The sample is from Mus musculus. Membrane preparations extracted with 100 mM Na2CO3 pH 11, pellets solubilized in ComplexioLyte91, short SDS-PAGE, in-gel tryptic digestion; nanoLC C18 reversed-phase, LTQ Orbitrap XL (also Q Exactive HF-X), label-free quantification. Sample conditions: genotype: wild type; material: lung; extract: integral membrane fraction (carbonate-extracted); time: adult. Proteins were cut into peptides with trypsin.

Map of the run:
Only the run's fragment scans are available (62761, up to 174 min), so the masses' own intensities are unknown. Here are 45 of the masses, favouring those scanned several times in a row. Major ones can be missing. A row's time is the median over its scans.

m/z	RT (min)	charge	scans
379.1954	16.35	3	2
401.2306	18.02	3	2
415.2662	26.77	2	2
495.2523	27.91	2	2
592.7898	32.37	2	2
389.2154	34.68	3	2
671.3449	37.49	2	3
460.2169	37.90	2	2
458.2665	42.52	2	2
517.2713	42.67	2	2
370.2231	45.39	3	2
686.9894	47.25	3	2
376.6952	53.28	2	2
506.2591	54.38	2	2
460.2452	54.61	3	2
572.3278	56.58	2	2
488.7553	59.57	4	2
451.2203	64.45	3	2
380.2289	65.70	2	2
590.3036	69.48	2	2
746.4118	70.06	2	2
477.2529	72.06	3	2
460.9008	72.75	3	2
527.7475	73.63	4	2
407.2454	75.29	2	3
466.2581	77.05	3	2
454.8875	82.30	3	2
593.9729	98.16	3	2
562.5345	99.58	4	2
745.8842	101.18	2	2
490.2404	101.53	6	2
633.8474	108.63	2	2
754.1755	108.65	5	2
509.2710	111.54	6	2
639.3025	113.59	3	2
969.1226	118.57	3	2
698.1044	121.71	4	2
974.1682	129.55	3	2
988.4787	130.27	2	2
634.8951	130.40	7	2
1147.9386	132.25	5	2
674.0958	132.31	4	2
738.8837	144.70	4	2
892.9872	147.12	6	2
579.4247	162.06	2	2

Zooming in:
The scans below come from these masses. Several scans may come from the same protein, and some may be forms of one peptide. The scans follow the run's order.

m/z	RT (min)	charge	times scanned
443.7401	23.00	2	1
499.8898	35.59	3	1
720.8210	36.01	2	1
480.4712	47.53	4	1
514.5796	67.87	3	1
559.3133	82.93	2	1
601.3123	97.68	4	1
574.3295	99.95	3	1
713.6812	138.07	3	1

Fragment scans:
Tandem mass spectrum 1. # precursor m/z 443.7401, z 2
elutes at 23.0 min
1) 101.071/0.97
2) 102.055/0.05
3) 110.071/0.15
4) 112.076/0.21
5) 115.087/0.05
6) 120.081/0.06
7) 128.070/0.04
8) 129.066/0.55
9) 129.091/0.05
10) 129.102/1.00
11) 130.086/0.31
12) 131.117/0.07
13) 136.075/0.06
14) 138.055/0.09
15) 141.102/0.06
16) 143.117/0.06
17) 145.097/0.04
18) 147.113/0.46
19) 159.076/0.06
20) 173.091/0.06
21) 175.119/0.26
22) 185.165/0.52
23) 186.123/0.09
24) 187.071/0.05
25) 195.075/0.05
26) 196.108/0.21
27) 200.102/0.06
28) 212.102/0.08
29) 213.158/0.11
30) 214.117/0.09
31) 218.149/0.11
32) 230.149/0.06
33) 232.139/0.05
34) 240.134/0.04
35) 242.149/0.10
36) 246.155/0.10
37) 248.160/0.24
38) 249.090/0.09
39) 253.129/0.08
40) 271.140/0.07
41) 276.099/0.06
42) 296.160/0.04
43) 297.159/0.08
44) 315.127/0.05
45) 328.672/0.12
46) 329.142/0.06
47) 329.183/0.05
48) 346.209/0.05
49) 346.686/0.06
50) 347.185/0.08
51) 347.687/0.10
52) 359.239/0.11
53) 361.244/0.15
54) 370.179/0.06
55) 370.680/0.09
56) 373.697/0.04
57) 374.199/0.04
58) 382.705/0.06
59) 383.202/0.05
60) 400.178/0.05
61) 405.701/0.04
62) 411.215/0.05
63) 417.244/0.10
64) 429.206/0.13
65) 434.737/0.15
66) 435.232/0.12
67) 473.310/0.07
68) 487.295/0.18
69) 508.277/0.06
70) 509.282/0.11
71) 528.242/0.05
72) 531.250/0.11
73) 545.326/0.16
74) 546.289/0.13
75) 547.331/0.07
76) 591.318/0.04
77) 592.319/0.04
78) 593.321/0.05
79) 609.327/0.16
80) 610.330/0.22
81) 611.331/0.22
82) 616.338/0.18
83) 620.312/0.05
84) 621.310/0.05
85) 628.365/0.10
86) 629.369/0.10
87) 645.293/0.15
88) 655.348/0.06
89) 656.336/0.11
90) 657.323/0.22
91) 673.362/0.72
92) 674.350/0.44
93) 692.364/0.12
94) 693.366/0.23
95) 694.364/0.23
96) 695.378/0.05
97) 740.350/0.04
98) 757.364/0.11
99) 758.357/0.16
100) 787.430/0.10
Peptide candidates:
  [+27.9949]-GKGEQIAR	80%
  GK[+27.9949]GEQIAR	5%
  anything else	15%
Too few site-determining ions to place the modification firmly.
From: Ras-related protein Rab-10 (Rab10, P61027)
Identified fragments (best match): 101.071 is imm. Q, 102.055 is imm. E, 175.119 is y_1, 186.123 is a_2, 196.108 is b_2-H2O, 214.117 is b_2, 246.155 is y_2, 253.129 is b_3-H2O, 271.140 is b_3, 315.127 is internal GEQ, 328.672 is y_6-NH3^2, 359.239 is y_3, 400.178 is b_4, 434.737 is precursor-H2O^2, 435.232 is precursor-NH3^2, 487.295 is y_4, 528.242 is b_5, 616.338 is y_5, 655.348 is y_6-H2O, 656.336 is y_6-NH3, 673.362 is y_6

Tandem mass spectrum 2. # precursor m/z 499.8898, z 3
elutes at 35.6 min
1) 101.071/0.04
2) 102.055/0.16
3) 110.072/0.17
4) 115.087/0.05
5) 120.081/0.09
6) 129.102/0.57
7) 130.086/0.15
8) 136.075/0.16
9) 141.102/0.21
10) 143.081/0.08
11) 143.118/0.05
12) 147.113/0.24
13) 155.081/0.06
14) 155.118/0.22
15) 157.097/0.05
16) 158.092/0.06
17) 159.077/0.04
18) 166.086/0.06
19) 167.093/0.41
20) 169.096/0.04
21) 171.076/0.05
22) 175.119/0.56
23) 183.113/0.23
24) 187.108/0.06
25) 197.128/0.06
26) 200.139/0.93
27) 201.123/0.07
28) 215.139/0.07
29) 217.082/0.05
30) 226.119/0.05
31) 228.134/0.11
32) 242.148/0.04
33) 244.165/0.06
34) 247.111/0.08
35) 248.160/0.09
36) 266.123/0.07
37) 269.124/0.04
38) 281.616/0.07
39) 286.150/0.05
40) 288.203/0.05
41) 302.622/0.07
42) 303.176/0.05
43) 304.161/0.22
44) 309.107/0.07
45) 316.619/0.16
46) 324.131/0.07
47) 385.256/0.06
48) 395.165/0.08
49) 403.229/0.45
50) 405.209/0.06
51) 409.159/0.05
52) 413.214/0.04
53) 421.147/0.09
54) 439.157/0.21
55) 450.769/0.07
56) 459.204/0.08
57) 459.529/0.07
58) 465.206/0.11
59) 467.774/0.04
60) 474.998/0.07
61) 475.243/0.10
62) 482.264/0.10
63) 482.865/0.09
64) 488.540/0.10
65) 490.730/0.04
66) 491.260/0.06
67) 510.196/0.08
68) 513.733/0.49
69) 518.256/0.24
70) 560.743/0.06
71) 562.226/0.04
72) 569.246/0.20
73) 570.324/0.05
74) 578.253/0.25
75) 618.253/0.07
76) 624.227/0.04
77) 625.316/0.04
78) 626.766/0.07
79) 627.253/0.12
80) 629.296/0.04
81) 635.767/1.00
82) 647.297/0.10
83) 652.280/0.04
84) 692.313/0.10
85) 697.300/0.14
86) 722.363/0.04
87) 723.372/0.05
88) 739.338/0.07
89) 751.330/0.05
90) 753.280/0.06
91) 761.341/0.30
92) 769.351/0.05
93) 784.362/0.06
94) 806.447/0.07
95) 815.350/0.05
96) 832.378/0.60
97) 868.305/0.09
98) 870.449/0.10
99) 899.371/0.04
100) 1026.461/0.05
Peptide candidates:
  NIDEH[+57.0215]ANEDVER	90%
From: Ras-related protein Rab-10 (Rab10, P61027)
Identified fragments: 102.055 is imm. E, 110.072 is imm. H, 158.092 is y_1-NH3, 175.119 is y_1, 200.139 is a_2, 228.134 is b_2, 266.123 is internal H[+57.0215]A, 286.150 is y_2-H2O, 304.161 is y_2, 324.131 is internal EH[+57.0215], 395.165 is internal EH[+57.0215]A, 403.229 is y_3, 421.147 is internal DEH[+57.0215]-H2O, 439.157 is internal DEH[+57.0215], 510.196 is internal DEH[+57.0215]A, 513.733 is y_8^2, 518.256 is y_4, 569.246 is y_9-H2O^2, 578.253 is y_9^2, 626.766 is y_10-H2O^2, 627.253 is y_10-NH3^2, 635.767 is y_10^2, 647.297 is y_5, 692.313 is y_11^2, 761.341 is y_6, 815.350 is y_7-NH3, 832.378 is y_7, 1026.461 is y_8

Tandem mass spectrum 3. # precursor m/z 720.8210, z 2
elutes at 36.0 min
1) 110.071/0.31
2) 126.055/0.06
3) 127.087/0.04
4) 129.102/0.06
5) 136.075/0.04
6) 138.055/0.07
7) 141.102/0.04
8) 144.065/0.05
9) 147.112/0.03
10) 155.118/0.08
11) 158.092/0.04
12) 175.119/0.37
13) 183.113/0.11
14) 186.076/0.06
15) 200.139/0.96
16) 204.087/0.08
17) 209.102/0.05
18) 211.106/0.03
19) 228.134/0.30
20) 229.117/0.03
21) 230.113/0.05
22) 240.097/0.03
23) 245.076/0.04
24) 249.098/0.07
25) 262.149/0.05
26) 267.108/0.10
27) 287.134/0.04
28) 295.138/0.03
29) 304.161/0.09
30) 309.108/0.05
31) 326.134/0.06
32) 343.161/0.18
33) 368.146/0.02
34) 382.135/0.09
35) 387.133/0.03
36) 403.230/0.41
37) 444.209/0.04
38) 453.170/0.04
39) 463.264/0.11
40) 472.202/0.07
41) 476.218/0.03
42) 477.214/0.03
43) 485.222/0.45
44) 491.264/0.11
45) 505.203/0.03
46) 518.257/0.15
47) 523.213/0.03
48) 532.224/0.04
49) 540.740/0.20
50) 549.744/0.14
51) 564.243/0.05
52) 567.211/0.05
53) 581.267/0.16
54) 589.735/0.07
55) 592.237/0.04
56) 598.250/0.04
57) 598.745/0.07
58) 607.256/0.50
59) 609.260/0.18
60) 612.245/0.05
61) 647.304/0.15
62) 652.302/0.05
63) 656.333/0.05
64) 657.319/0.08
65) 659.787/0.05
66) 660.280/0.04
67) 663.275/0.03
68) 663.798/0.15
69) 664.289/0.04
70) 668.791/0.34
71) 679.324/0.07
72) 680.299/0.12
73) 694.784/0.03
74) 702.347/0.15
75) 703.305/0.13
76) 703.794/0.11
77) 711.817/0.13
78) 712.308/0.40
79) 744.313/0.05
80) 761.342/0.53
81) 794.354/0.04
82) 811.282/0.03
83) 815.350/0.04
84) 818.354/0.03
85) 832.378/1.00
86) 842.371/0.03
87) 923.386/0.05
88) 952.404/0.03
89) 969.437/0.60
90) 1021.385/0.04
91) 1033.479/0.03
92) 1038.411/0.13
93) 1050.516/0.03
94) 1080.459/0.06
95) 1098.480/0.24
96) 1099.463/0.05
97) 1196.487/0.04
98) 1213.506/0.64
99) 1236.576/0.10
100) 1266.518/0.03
Against scan 2, the neutral mass is about 57.02 Da lighter. The peaks in common include that scan's b_2, y_1, y_2, y_3, y_4, y_5, y_6 and y_7. Moved by the same mass, divided by the ion's charge: scan 2's y_8 to 969.437, y_8^2 to 485.222, y_9^2 to 549.744, y_10^2 to 607.256, y_11^2 to 663.798.
Peptide candidates:
  NIDEHANEDVER	99%
From: Ras-related protein Rab-10 (Rab10, P61027)
Identified fragments: 110.071 is imm. H, 158.092 is y_1-NH3, 175.119 is y_1, 200.139 is a_2, 209.102 is internal HA, 211.106 is b_2-NH3, 228.134 is b_2, 229.117 is internal ID, 245.076 is internal DE, 249.098 is internal EH-H2O, 267.108 is internal EH, 287.134 is y_2-NH3, 304.161 is y_2, 326.134 is b_3-NH3, 343.161 is b_3, 382.135 is internal DEH, 403.230 is y_3, 444.209 is a_4, 453.170 is internal DEHA, 472.202 is b_4, 476.218 is y_8-H2O^2, 485.222 is y_8^2, 518.257 is y_4, 540.740 is y_9-H2O^2, 549.744 is y_9^2, 581.267 is a_5, 592.237 is b_5-NH3, 598.250 is y_10-H2O^2, 598.745 is y_10-NH3^2, 607.256 is y_10^2, 609.260 is b_5, 647.304 is y_5, 652.302 is a_6, 663.275 is b_6-NH3, 663.798 is y_11^2, 680.299 is b_6, 711.817 is precursor-H2O^2, 712.308 is precursor-NH3^2, 744.313 is y_6-NH3, 761.342 is y_6, 815.350 is y_7-NH3, 832.378 is y_7, 923.386 is b_8, 952.404 is y_8-NH3, 969.437 is y_8, 1021.385 is b_9-NH3, 1038.411 is b_9, 1098.480 is y_9, 1196.487 is y_10-NH3, 1213.506 is y_10, 1266.518 is b_11

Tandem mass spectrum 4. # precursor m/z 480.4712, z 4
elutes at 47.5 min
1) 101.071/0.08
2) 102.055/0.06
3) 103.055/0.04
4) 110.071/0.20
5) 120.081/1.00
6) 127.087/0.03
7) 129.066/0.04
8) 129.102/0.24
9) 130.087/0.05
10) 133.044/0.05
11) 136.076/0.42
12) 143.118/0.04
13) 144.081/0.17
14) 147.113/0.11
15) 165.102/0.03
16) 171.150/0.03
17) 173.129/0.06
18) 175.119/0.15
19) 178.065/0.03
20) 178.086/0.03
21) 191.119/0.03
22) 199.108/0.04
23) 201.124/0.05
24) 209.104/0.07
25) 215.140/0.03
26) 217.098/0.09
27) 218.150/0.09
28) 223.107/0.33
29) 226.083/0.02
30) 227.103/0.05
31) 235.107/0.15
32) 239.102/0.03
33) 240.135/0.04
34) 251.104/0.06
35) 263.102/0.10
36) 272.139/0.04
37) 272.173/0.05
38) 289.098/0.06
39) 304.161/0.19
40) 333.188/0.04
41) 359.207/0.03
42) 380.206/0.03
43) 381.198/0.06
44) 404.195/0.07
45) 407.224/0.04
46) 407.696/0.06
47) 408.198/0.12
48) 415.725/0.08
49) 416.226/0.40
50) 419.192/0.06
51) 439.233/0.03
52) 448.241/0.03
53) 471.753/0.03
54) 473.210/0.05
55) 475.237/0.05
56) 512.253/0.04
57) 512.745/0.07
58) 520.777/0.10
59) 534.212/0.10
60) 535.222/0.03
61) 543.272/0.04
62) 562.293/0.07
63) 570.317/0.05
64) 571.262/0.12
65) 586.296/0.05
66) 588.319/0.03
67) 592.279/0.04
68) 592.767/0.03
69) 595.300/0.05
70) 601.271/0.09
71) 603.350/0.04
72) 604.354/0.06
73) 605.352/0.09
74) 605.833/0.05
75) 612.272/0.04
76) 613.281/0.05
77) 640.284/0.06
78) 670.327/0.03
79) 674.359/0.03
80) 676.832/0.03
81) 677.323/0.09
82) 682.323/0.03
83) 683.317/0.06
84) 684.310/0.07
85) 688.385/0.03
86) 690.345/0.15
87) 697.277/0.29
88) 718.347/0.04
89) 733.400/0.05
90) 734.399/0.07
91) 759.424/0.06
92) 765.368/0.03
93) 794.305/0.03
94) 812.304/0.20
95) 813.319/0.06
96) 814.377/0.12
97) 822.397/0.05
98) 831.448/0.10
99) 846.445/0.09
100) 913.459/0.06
Peptide candidates:
  AHAGAYFC[+57.0215]QVHDTQGTR	99%
From: Sialoadhesin (Siglec1, Q62230)
Identified fragments: 101.071 is imm. Q, 110.071 is imm. H, 120.081 is imm. F, 133.044 is imm. C(cam), 136.076 is imm. Y, 175.119 is y_1, 209.104 is b_2, 333.188 is y_3, 380.206 is a_5, 407.696 is y_7^2, 408.198 is b_5, 512.253 is y_9-H2O^2, 512.745 is y_9-NH3^2, 562.293 is y_5, 571.262 is b_6, 592.767 is y_10-NH3^2, 601.271 is y_10^2, 677.323 is y_6, 814.377 is y_7, 913.459 is y_8

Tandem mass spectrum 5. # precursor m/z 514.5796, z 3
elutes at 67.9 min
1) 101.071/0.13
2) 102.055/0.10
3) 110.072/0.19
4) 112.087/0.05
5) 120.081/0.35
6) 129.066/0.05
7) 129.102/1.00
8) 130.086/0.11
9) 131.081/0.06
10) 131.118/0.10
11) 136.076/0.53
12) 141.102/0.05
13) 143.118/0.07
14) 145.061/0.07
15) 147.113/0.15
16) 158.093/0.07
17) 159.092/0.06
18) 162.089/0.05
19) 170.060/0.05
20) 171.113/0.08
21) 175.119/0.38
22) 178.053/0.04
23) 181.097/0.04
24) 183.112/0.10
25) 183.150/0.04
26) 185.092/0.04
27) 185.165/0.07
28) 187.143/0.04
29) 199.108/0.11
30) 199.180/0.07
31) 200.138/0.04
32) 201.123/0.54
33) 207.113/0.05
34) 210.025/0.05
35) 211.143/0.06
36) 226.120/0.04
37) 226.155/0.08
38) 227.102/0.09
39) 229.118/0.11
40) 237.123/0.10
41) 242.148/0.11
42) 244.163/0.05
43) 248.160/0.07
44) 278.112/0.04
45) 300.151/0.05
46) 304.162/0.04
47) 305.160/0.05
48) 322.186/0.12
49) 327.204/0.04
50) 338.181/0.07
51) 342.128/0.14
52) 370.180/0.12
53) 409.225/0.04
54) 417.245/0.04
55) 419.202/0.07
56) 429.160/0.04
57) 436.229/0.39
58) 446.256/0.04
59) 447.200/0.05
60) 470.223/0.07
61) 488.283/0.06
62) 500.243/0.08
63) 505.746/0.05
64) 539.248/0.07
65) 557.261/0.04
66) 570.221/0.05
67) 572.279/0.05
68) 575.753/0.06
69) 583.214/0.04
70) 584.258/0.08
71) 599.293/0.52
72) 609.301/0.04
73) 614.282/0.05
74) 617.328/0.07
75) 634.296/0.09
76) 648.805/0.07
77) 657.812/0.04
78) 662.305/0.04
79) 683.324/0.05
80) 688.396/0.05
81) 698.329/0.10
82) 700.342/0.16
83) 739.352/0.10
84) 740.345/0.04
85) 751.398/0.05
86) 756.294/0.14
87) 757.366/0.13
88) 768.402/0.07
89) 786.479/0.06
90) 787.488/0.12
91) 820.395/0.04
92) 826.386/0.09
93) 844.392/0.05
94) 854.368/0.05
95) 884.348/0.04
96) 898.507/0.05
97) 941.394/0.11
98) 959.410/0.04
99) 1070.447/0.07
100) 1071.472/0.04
Peptide candidates:
  DLKPEDSGTYNFR	99%
From: Sialoadhesin (Siglec1, Q62230)
Identified fragments: 102.055 is imm. E, 112.087 is imm. R-NH3, 120.081 is imm. F, 136.076 is imm. Y, 145.061 is internal SG, 158.093 is y_1-NH3, 175.119 is y_1, 199.108 is internal PE-CO, 201.123 is a_2, 226.155 is internal KP, 227.102 is internal PE, 229.118 is b_2, 278.112 is internal YN, 300.151 is y_4^2, 305.160 is y_2-NH3, 322.186 is y_2, 342.128 is internal PED, 370.180 is y_6-H2O^2, 419.202 is y_3-NH3, 429.160 is internal PEDS, 436.229 is y_3, 470.223 is internal KPED, 584.258 is y_10-H2O^2, 599.293 is y_4, 648.805 is y_11-NH3^2, 683.324 is y_5-NH3, 698.329 is b_6, 700.342 is y_5, 739.352 is y_6-H2O, 740.345 is y_6-NH3, 757.366 is y_6, 826.386 is y_7-H2O, 844.392 is y_7, 941.394 is y_8-H2O, 959.410 is y_8, 1070.447 is y_9-H2O

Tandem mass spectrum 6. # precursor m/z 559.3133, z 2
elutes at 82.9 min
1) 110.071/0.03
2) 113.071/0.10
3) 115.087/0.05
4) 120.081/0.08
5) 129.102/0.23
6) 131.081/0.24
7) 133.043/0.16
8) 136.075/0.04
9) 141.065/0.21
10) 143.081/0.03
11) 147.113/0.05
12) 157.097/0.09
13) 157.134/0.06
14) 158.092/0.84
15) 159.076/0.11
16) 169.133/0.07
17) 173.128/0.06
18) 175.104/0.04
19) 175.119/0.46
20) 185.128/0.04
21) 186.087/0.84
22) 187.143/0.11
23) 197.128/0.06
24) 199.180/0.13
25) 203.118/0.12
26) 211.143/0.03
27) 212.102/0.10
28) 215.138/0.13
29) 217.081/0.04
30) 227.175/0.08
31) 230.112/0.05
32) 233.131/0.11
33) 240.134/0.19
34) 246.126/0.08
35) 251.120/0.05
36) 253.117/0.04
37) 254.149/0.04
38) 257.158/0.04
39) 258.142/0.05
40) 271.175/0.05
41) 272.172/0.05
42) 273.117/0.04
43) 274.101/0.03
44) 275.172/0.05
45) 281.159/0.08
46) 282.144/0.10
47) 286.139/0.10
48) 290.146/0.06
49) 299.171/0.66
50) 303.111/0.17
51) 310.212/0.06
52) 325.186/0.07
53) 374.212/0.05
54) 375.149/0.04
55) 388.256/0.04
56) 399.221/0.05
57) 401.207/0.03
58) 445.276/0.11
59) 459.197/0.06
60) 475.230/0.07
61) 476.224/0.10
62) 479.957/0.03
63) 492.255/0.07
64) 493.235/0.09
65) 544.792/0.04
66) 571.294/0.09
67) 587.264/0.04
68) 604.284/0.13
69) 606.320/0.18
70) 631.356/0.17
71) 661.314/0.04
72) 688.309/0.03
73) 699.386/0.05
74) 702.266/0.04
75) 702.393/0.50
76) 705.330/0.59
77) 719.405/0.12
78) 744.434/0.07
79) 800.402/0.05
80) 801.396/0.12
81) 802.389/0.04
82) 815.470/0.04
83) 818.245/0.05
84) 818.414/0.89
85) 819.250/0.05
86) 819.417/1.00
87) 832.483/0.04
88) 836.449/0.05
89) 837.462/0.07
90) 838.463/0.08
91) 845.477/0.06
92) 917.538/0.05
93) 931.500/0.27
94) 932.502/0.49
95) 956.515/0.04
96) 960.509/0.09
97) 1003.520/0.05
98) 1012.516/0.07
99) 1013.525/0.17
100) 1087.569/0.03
Peptide candidates:
  GVEILLSSSGR	99%
From: Sialoadhesin (Siglec1, Q62230)
Identified fragments: 129.102 is a_2, 157.097 is b_2, 158.092 is y_1-NH3, 175.119 is y_1, 258.142 is a_3, 286.139 is b_3, 399.221 is b_4, 475.230 is y_5-H2O, 493.235 is y_5, 606.320 is y_6, 719.405 is y_7, 832.483 is y_8
Probable second peptide in the scan: SADTLWGIQK/2 at m/z 559.80, with 147.113 is y_1, 159.076 is b_2, 274.101 is b_3, 275.172 is y_2, 375.149 is b_4, 388.256 is y_3, 445.276 is y_4, 631.356 is y_5, 744.434 is y_6, 960.509 is y_8

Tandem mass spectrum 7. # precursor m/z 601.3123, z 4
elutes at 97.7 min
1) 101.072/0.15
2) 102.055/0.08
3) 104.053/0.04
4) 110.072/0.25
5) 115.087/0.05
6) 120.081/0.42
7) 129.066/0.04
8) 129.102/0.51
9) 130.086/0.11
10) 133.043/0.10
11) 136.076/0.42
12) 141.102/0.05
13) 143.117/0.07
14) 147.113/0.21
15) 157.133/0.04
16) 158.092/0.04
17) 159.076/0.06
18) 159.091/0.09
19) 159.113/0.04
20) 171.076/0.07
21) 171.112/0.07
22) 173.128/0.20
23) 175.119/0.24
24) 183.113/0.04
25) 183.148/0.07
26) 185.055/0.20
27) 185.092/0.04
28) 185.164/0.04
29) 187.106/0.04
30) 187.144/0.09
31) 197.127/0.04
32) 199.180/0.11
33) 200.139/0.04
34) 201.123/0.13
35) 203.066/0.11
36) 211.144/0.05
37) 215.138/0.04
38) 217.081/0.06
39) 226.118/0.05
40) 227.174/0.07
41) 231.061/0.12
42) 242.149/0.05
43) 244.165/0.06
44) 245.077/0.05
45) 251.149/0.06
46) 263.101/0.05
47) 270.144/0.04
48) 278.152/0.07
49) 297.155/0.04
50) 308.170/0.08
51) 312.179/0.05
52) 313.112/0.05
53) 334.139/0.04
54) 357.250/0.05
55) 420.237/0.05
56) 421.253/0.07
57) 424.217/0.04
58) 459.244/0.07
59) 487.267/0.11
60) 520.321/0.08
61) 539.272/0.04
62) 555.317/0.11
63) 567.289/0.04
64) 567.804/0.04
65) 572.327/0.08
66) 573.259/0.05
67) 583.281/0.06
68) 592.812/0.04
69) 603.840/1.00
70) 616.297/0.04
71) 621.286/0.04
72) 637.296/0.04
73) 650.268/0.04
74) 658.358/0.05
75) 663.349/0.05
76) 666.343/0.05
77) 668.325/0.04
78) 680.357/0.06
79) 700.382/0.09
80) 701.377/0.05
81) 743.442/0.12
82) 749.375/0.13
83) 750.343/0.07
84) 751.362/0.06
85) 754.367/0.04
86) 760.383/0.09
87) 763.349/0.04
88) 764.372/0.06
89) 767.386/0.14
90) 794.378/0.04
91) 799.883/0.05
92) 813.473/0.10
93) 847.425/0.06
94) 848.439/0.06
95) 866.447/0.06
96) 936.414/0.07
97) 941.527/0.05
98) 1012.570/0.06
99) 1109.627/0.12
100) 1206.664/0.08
Peptide candidates:
  LGHLVC[+57.0215]SVQSDPPAQLQLFHR	90%
From: Sialoadhesin (Siglec1, Q62230)
Identified fragments: 101.072 is imm. Q, 110.072 is imm. H, 120.081 is imm. F, 133.043 is imm. C(cam), 143.117 is a_2, 158.092 is y_1-NH3, 159.113 is internal SV-CO, 171.112 is b_2, 175.119 is y_1, 185.055 is internal SD-H2O, 187.106 is internal SV, 203.066 is internal SD, 242.149 is internal QL, 251.149 is internal HL, 278.152 is y_4-NH3^2, 297.155 is internal PAQ, 308.170 is b_3, 312.179 is y_2, 421.253 is b_4, 459.244 is y_3, 520.321 is b_5, 555.317 is y_9^2, 572.327 is y_4, 603.840 is y_10^2, 680.357 is b_6, 700.382 is y_5, 749.375 is b_7-H2O, 760.383 is y_13-NH3^2, 767.386 is b_7, 813.473 is y_6, 848.439 is b_8-H2O, 866.447 is b_8, 941.527 is y_7, 1012.570 is y_8, 1109.627 is y_9, 1206.664 is y_10

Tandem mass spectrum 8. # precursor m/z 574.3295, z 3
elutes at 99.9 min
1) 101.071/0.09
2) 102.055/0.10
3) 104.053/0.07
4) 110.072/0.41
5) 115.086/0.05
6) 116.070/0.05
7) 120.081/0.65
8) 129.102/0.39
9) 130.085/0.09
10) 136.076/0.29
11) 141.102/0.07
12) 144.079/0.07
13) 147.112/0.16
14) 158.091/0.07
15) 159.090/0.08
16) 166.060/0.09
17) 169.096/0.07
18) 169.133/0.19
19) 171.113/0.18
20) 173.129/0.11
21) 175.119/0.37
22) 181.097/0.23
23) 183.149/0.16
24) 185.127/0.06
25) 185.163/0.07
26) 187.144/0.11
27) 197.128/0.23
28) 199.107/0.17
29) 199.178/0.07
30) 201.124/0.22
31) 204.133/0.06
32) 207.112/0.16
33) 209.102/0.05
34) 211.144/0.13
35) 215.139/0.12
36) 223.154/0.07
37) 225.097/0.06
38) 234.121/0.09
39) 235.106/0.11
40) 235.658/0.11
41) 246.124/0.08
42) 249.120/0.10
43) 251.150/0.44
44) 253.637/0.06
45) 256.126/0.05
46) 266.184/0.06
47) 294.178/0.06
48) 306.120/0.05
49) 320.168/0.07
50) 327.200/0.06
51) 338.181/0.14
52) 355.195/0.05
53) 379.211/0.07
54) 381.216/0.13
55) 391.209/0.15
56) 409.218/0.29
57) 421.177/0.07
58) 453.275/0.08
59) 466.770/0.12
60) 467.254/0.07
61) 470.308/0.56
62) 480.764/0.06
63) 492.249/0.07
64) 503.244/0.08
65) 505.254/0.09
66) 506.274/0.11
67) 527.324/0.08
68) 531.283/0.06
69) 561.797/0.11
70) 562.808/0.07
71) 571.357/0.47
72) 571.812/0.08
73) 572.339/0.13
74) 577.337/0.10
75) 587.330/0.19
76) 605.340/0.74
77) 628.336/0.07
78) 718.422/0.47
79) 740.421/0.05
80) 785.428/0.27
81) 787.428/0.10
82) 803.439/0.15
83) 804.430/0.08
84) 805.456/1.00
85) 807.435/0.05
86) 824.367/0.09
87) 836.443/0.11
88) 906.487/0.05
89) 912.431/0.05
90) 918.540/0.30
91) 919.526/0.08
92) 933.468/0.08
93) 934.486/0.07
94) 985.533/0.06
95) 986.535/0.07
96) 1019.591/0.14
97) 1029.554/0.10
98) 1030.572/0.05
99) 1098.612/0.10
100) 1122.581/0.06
Peptide candidates:
  LHSAPVPTLSFTPVVR	99%
From: Sialoadhesin (Siglec1, Q62230)
Identified fragments: 110.072 is imm. H, 120.081 is imm. F, 141.102 is internal AP-CO, 158.091 is y_1-NH3, 169.096 is internal AP, 169.133 is internal PV-CO, 171.113 is internal PT-CO, 173.129 is internal LS-CO, 175.119 is y_1, 181.097 is internal PT-H2O, 187.144 is internal TL-CO, 197.128 is internal PV, 199.107 is internal PT, 201.124 is internal LS, 207.112 is internal SF-CO, 215.139 is internal TL, 223.154 is a_2, 225.097 is internal HS, 235.106 is internal SF, 235.658 is y_4^2, 251.150 is b_2, 253.637 is b_5^2, 294.178 is internal PVP, 320.168 is b_3-H2O, 338.181 is b_3, 355.195 is internal SAPV, 391.209 is b_4-H2O, 409.218 is b_4, 470.308 is y_4, 506.274 is b_5, 571.357 is y_5, 587.330 is b_6-H2O, 605.340 is b_6, 718.422 is y_6, 785.428 is b_8-H2O, 803.439 is b_8, 805.456 is y_7, 918.540 is y_8, 1019.591 is y_9

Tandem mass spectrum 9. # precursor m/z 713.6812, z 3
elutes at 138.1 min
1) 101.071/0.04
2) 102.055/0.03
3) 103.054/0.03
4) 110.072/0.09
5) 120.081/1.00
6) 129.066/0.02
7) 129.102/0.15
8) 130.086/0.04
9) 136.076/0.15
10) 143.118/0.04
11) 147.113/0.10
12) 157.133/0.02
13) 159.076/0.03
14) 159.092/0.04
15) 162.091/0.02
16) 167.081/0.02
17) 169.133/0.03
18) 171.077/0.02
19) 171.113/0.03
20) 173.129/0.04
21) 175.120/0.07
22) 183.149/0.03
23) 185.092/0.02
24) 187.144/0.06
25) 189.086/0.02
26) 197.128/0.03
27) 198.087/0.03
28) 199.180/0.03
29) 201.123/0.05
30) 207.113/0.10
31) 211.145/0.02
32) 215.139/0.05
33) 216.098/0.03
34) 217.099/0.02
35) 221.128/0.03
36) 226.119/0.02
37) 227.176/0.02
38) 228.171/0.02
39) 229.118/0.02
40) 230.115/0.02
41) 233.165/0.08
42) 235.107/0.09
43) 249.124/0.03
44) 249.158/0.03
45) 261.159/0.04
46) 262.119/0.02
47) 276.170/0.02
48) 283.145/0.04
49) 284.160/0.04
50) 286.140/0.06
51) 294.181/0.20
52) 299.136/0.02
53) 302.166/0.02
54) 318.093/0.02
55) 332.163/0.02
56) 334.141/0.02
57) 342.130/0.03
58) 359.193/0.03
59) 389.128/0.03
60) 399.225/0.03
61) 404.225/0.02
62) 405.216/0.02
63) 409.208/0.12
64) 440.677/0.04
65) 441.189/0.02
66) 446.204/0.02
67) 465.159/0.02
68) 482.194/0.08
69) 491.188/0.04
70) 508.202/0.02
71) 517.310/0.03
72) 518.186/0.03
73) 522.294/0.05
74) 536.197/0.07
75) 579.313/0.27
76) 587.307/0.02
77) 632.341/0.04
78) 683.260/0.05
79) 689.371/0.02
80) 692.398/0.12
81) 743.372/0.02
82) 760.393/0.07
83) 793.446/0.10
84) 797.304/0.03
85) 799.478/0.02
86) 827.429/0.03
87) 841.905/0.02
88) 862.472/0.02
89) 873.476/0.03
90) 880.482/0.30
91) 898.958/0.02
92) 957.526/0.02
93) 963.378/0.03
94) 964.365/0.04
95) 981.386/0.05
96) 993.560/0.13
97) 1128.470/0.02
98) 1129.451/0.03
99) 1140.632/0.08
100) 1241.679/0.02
Peptide candidates:
  FSDDAFNTTFISTIGIDFK	99%
From: Ras-related protein Rab-10 (Rab10, P61027)
Identified fragments: 120.081 is imm. F, 129.102 is y_1-H2O, 130.086 is y_1-NH3, 143.118 is internal IG-CO, 147.113 is y_1, 171.077 is internal ST-H2O, 171.113 is internal IG, 173.129 is internal IS-CO, 187.144 is internal TI-CO, 189.086 is internal ST, 197.128 is internal TI-H2O, 198.087 is internal NT-H2O, 201.123 is internal IS, 207.113 is a_2, 215.139 is internal TI, 216.098 is internal NT, 217.099 is b_2-H2O, 221.128 is internal TF-CO, 229.118 is internal ID, 233.165 is internal FI-CO, 235.107 is b_2, 249.124 is internal TF, 261.159 is internal FI, 262.119 is internal FN, 276.170 is y_2-H2O, 286.140 is internal GID, 294.181 is y_2, 318.093 is internal SDD, 334.141 is internal DAF, 359.193 is internal STIG, 389.128 is internal SDDA, 399.225 is internal IGID, 409.208 is y_3, 465.159 is b_4, 508.202 is a_5, 518.186 is b_5-H2O, 522.294 is y_4, 536.197 is b_5, 579.313 is y_5, 683.260 is b_6, 692.398 is y_6, 793.446 is y_7, 797.304 is b_7, 862.472 is y_8-H2O, 880.482 is y_8, 981.386 is b_9-H2O, 993.560 is y_9, 1128.470 is b_10-H2O, 1129.451 is b_10-NH3, 1140.632 is y_10, 1241.679 is y_11

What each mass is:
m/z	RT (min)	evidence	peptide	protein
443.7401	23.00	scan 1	[+27.9949]-GKGEQIAR (site uncertain)	Rab10
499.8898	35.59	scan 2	NIDEH[+57.0215]ANEDVER	Rab10
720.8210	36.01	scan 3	NIDEHANEDVER	Rab10
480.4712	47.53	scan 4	AHAGAYFC[+57.0215]QVHDTQGTR	Siglec1
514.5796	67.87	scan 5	DLKPEDSGTYNFR	Siglec1
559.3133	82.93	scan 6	GVEILLSSSGR	Siglec1
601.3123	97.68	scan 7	LGHLVC[+57.0215]SVQSDPPAQLQLFHR	Siglec1
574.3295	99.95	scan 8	LHSAPVPTLSFTPVVR	Siglec1
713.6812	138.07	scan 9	FSDDAFNTTFISTIGIDFK	Rab10

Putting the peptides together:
- Scans 1, 2, 3 and 9: 3 peptides of Ras-related protein Rab-10 (Rab10, P61027). These scans cover residues 29-47, 106-117 and 135-142 of its 200 residues.
- Scans 4, 5, 6, 7 and 8: 5 peptides of Sialoadhesin (Siglec1, Q62230). These scans cover residues 104-116, 241-251, 996-1016, 1313-1329 and 1486-1501 of its 1695 residues.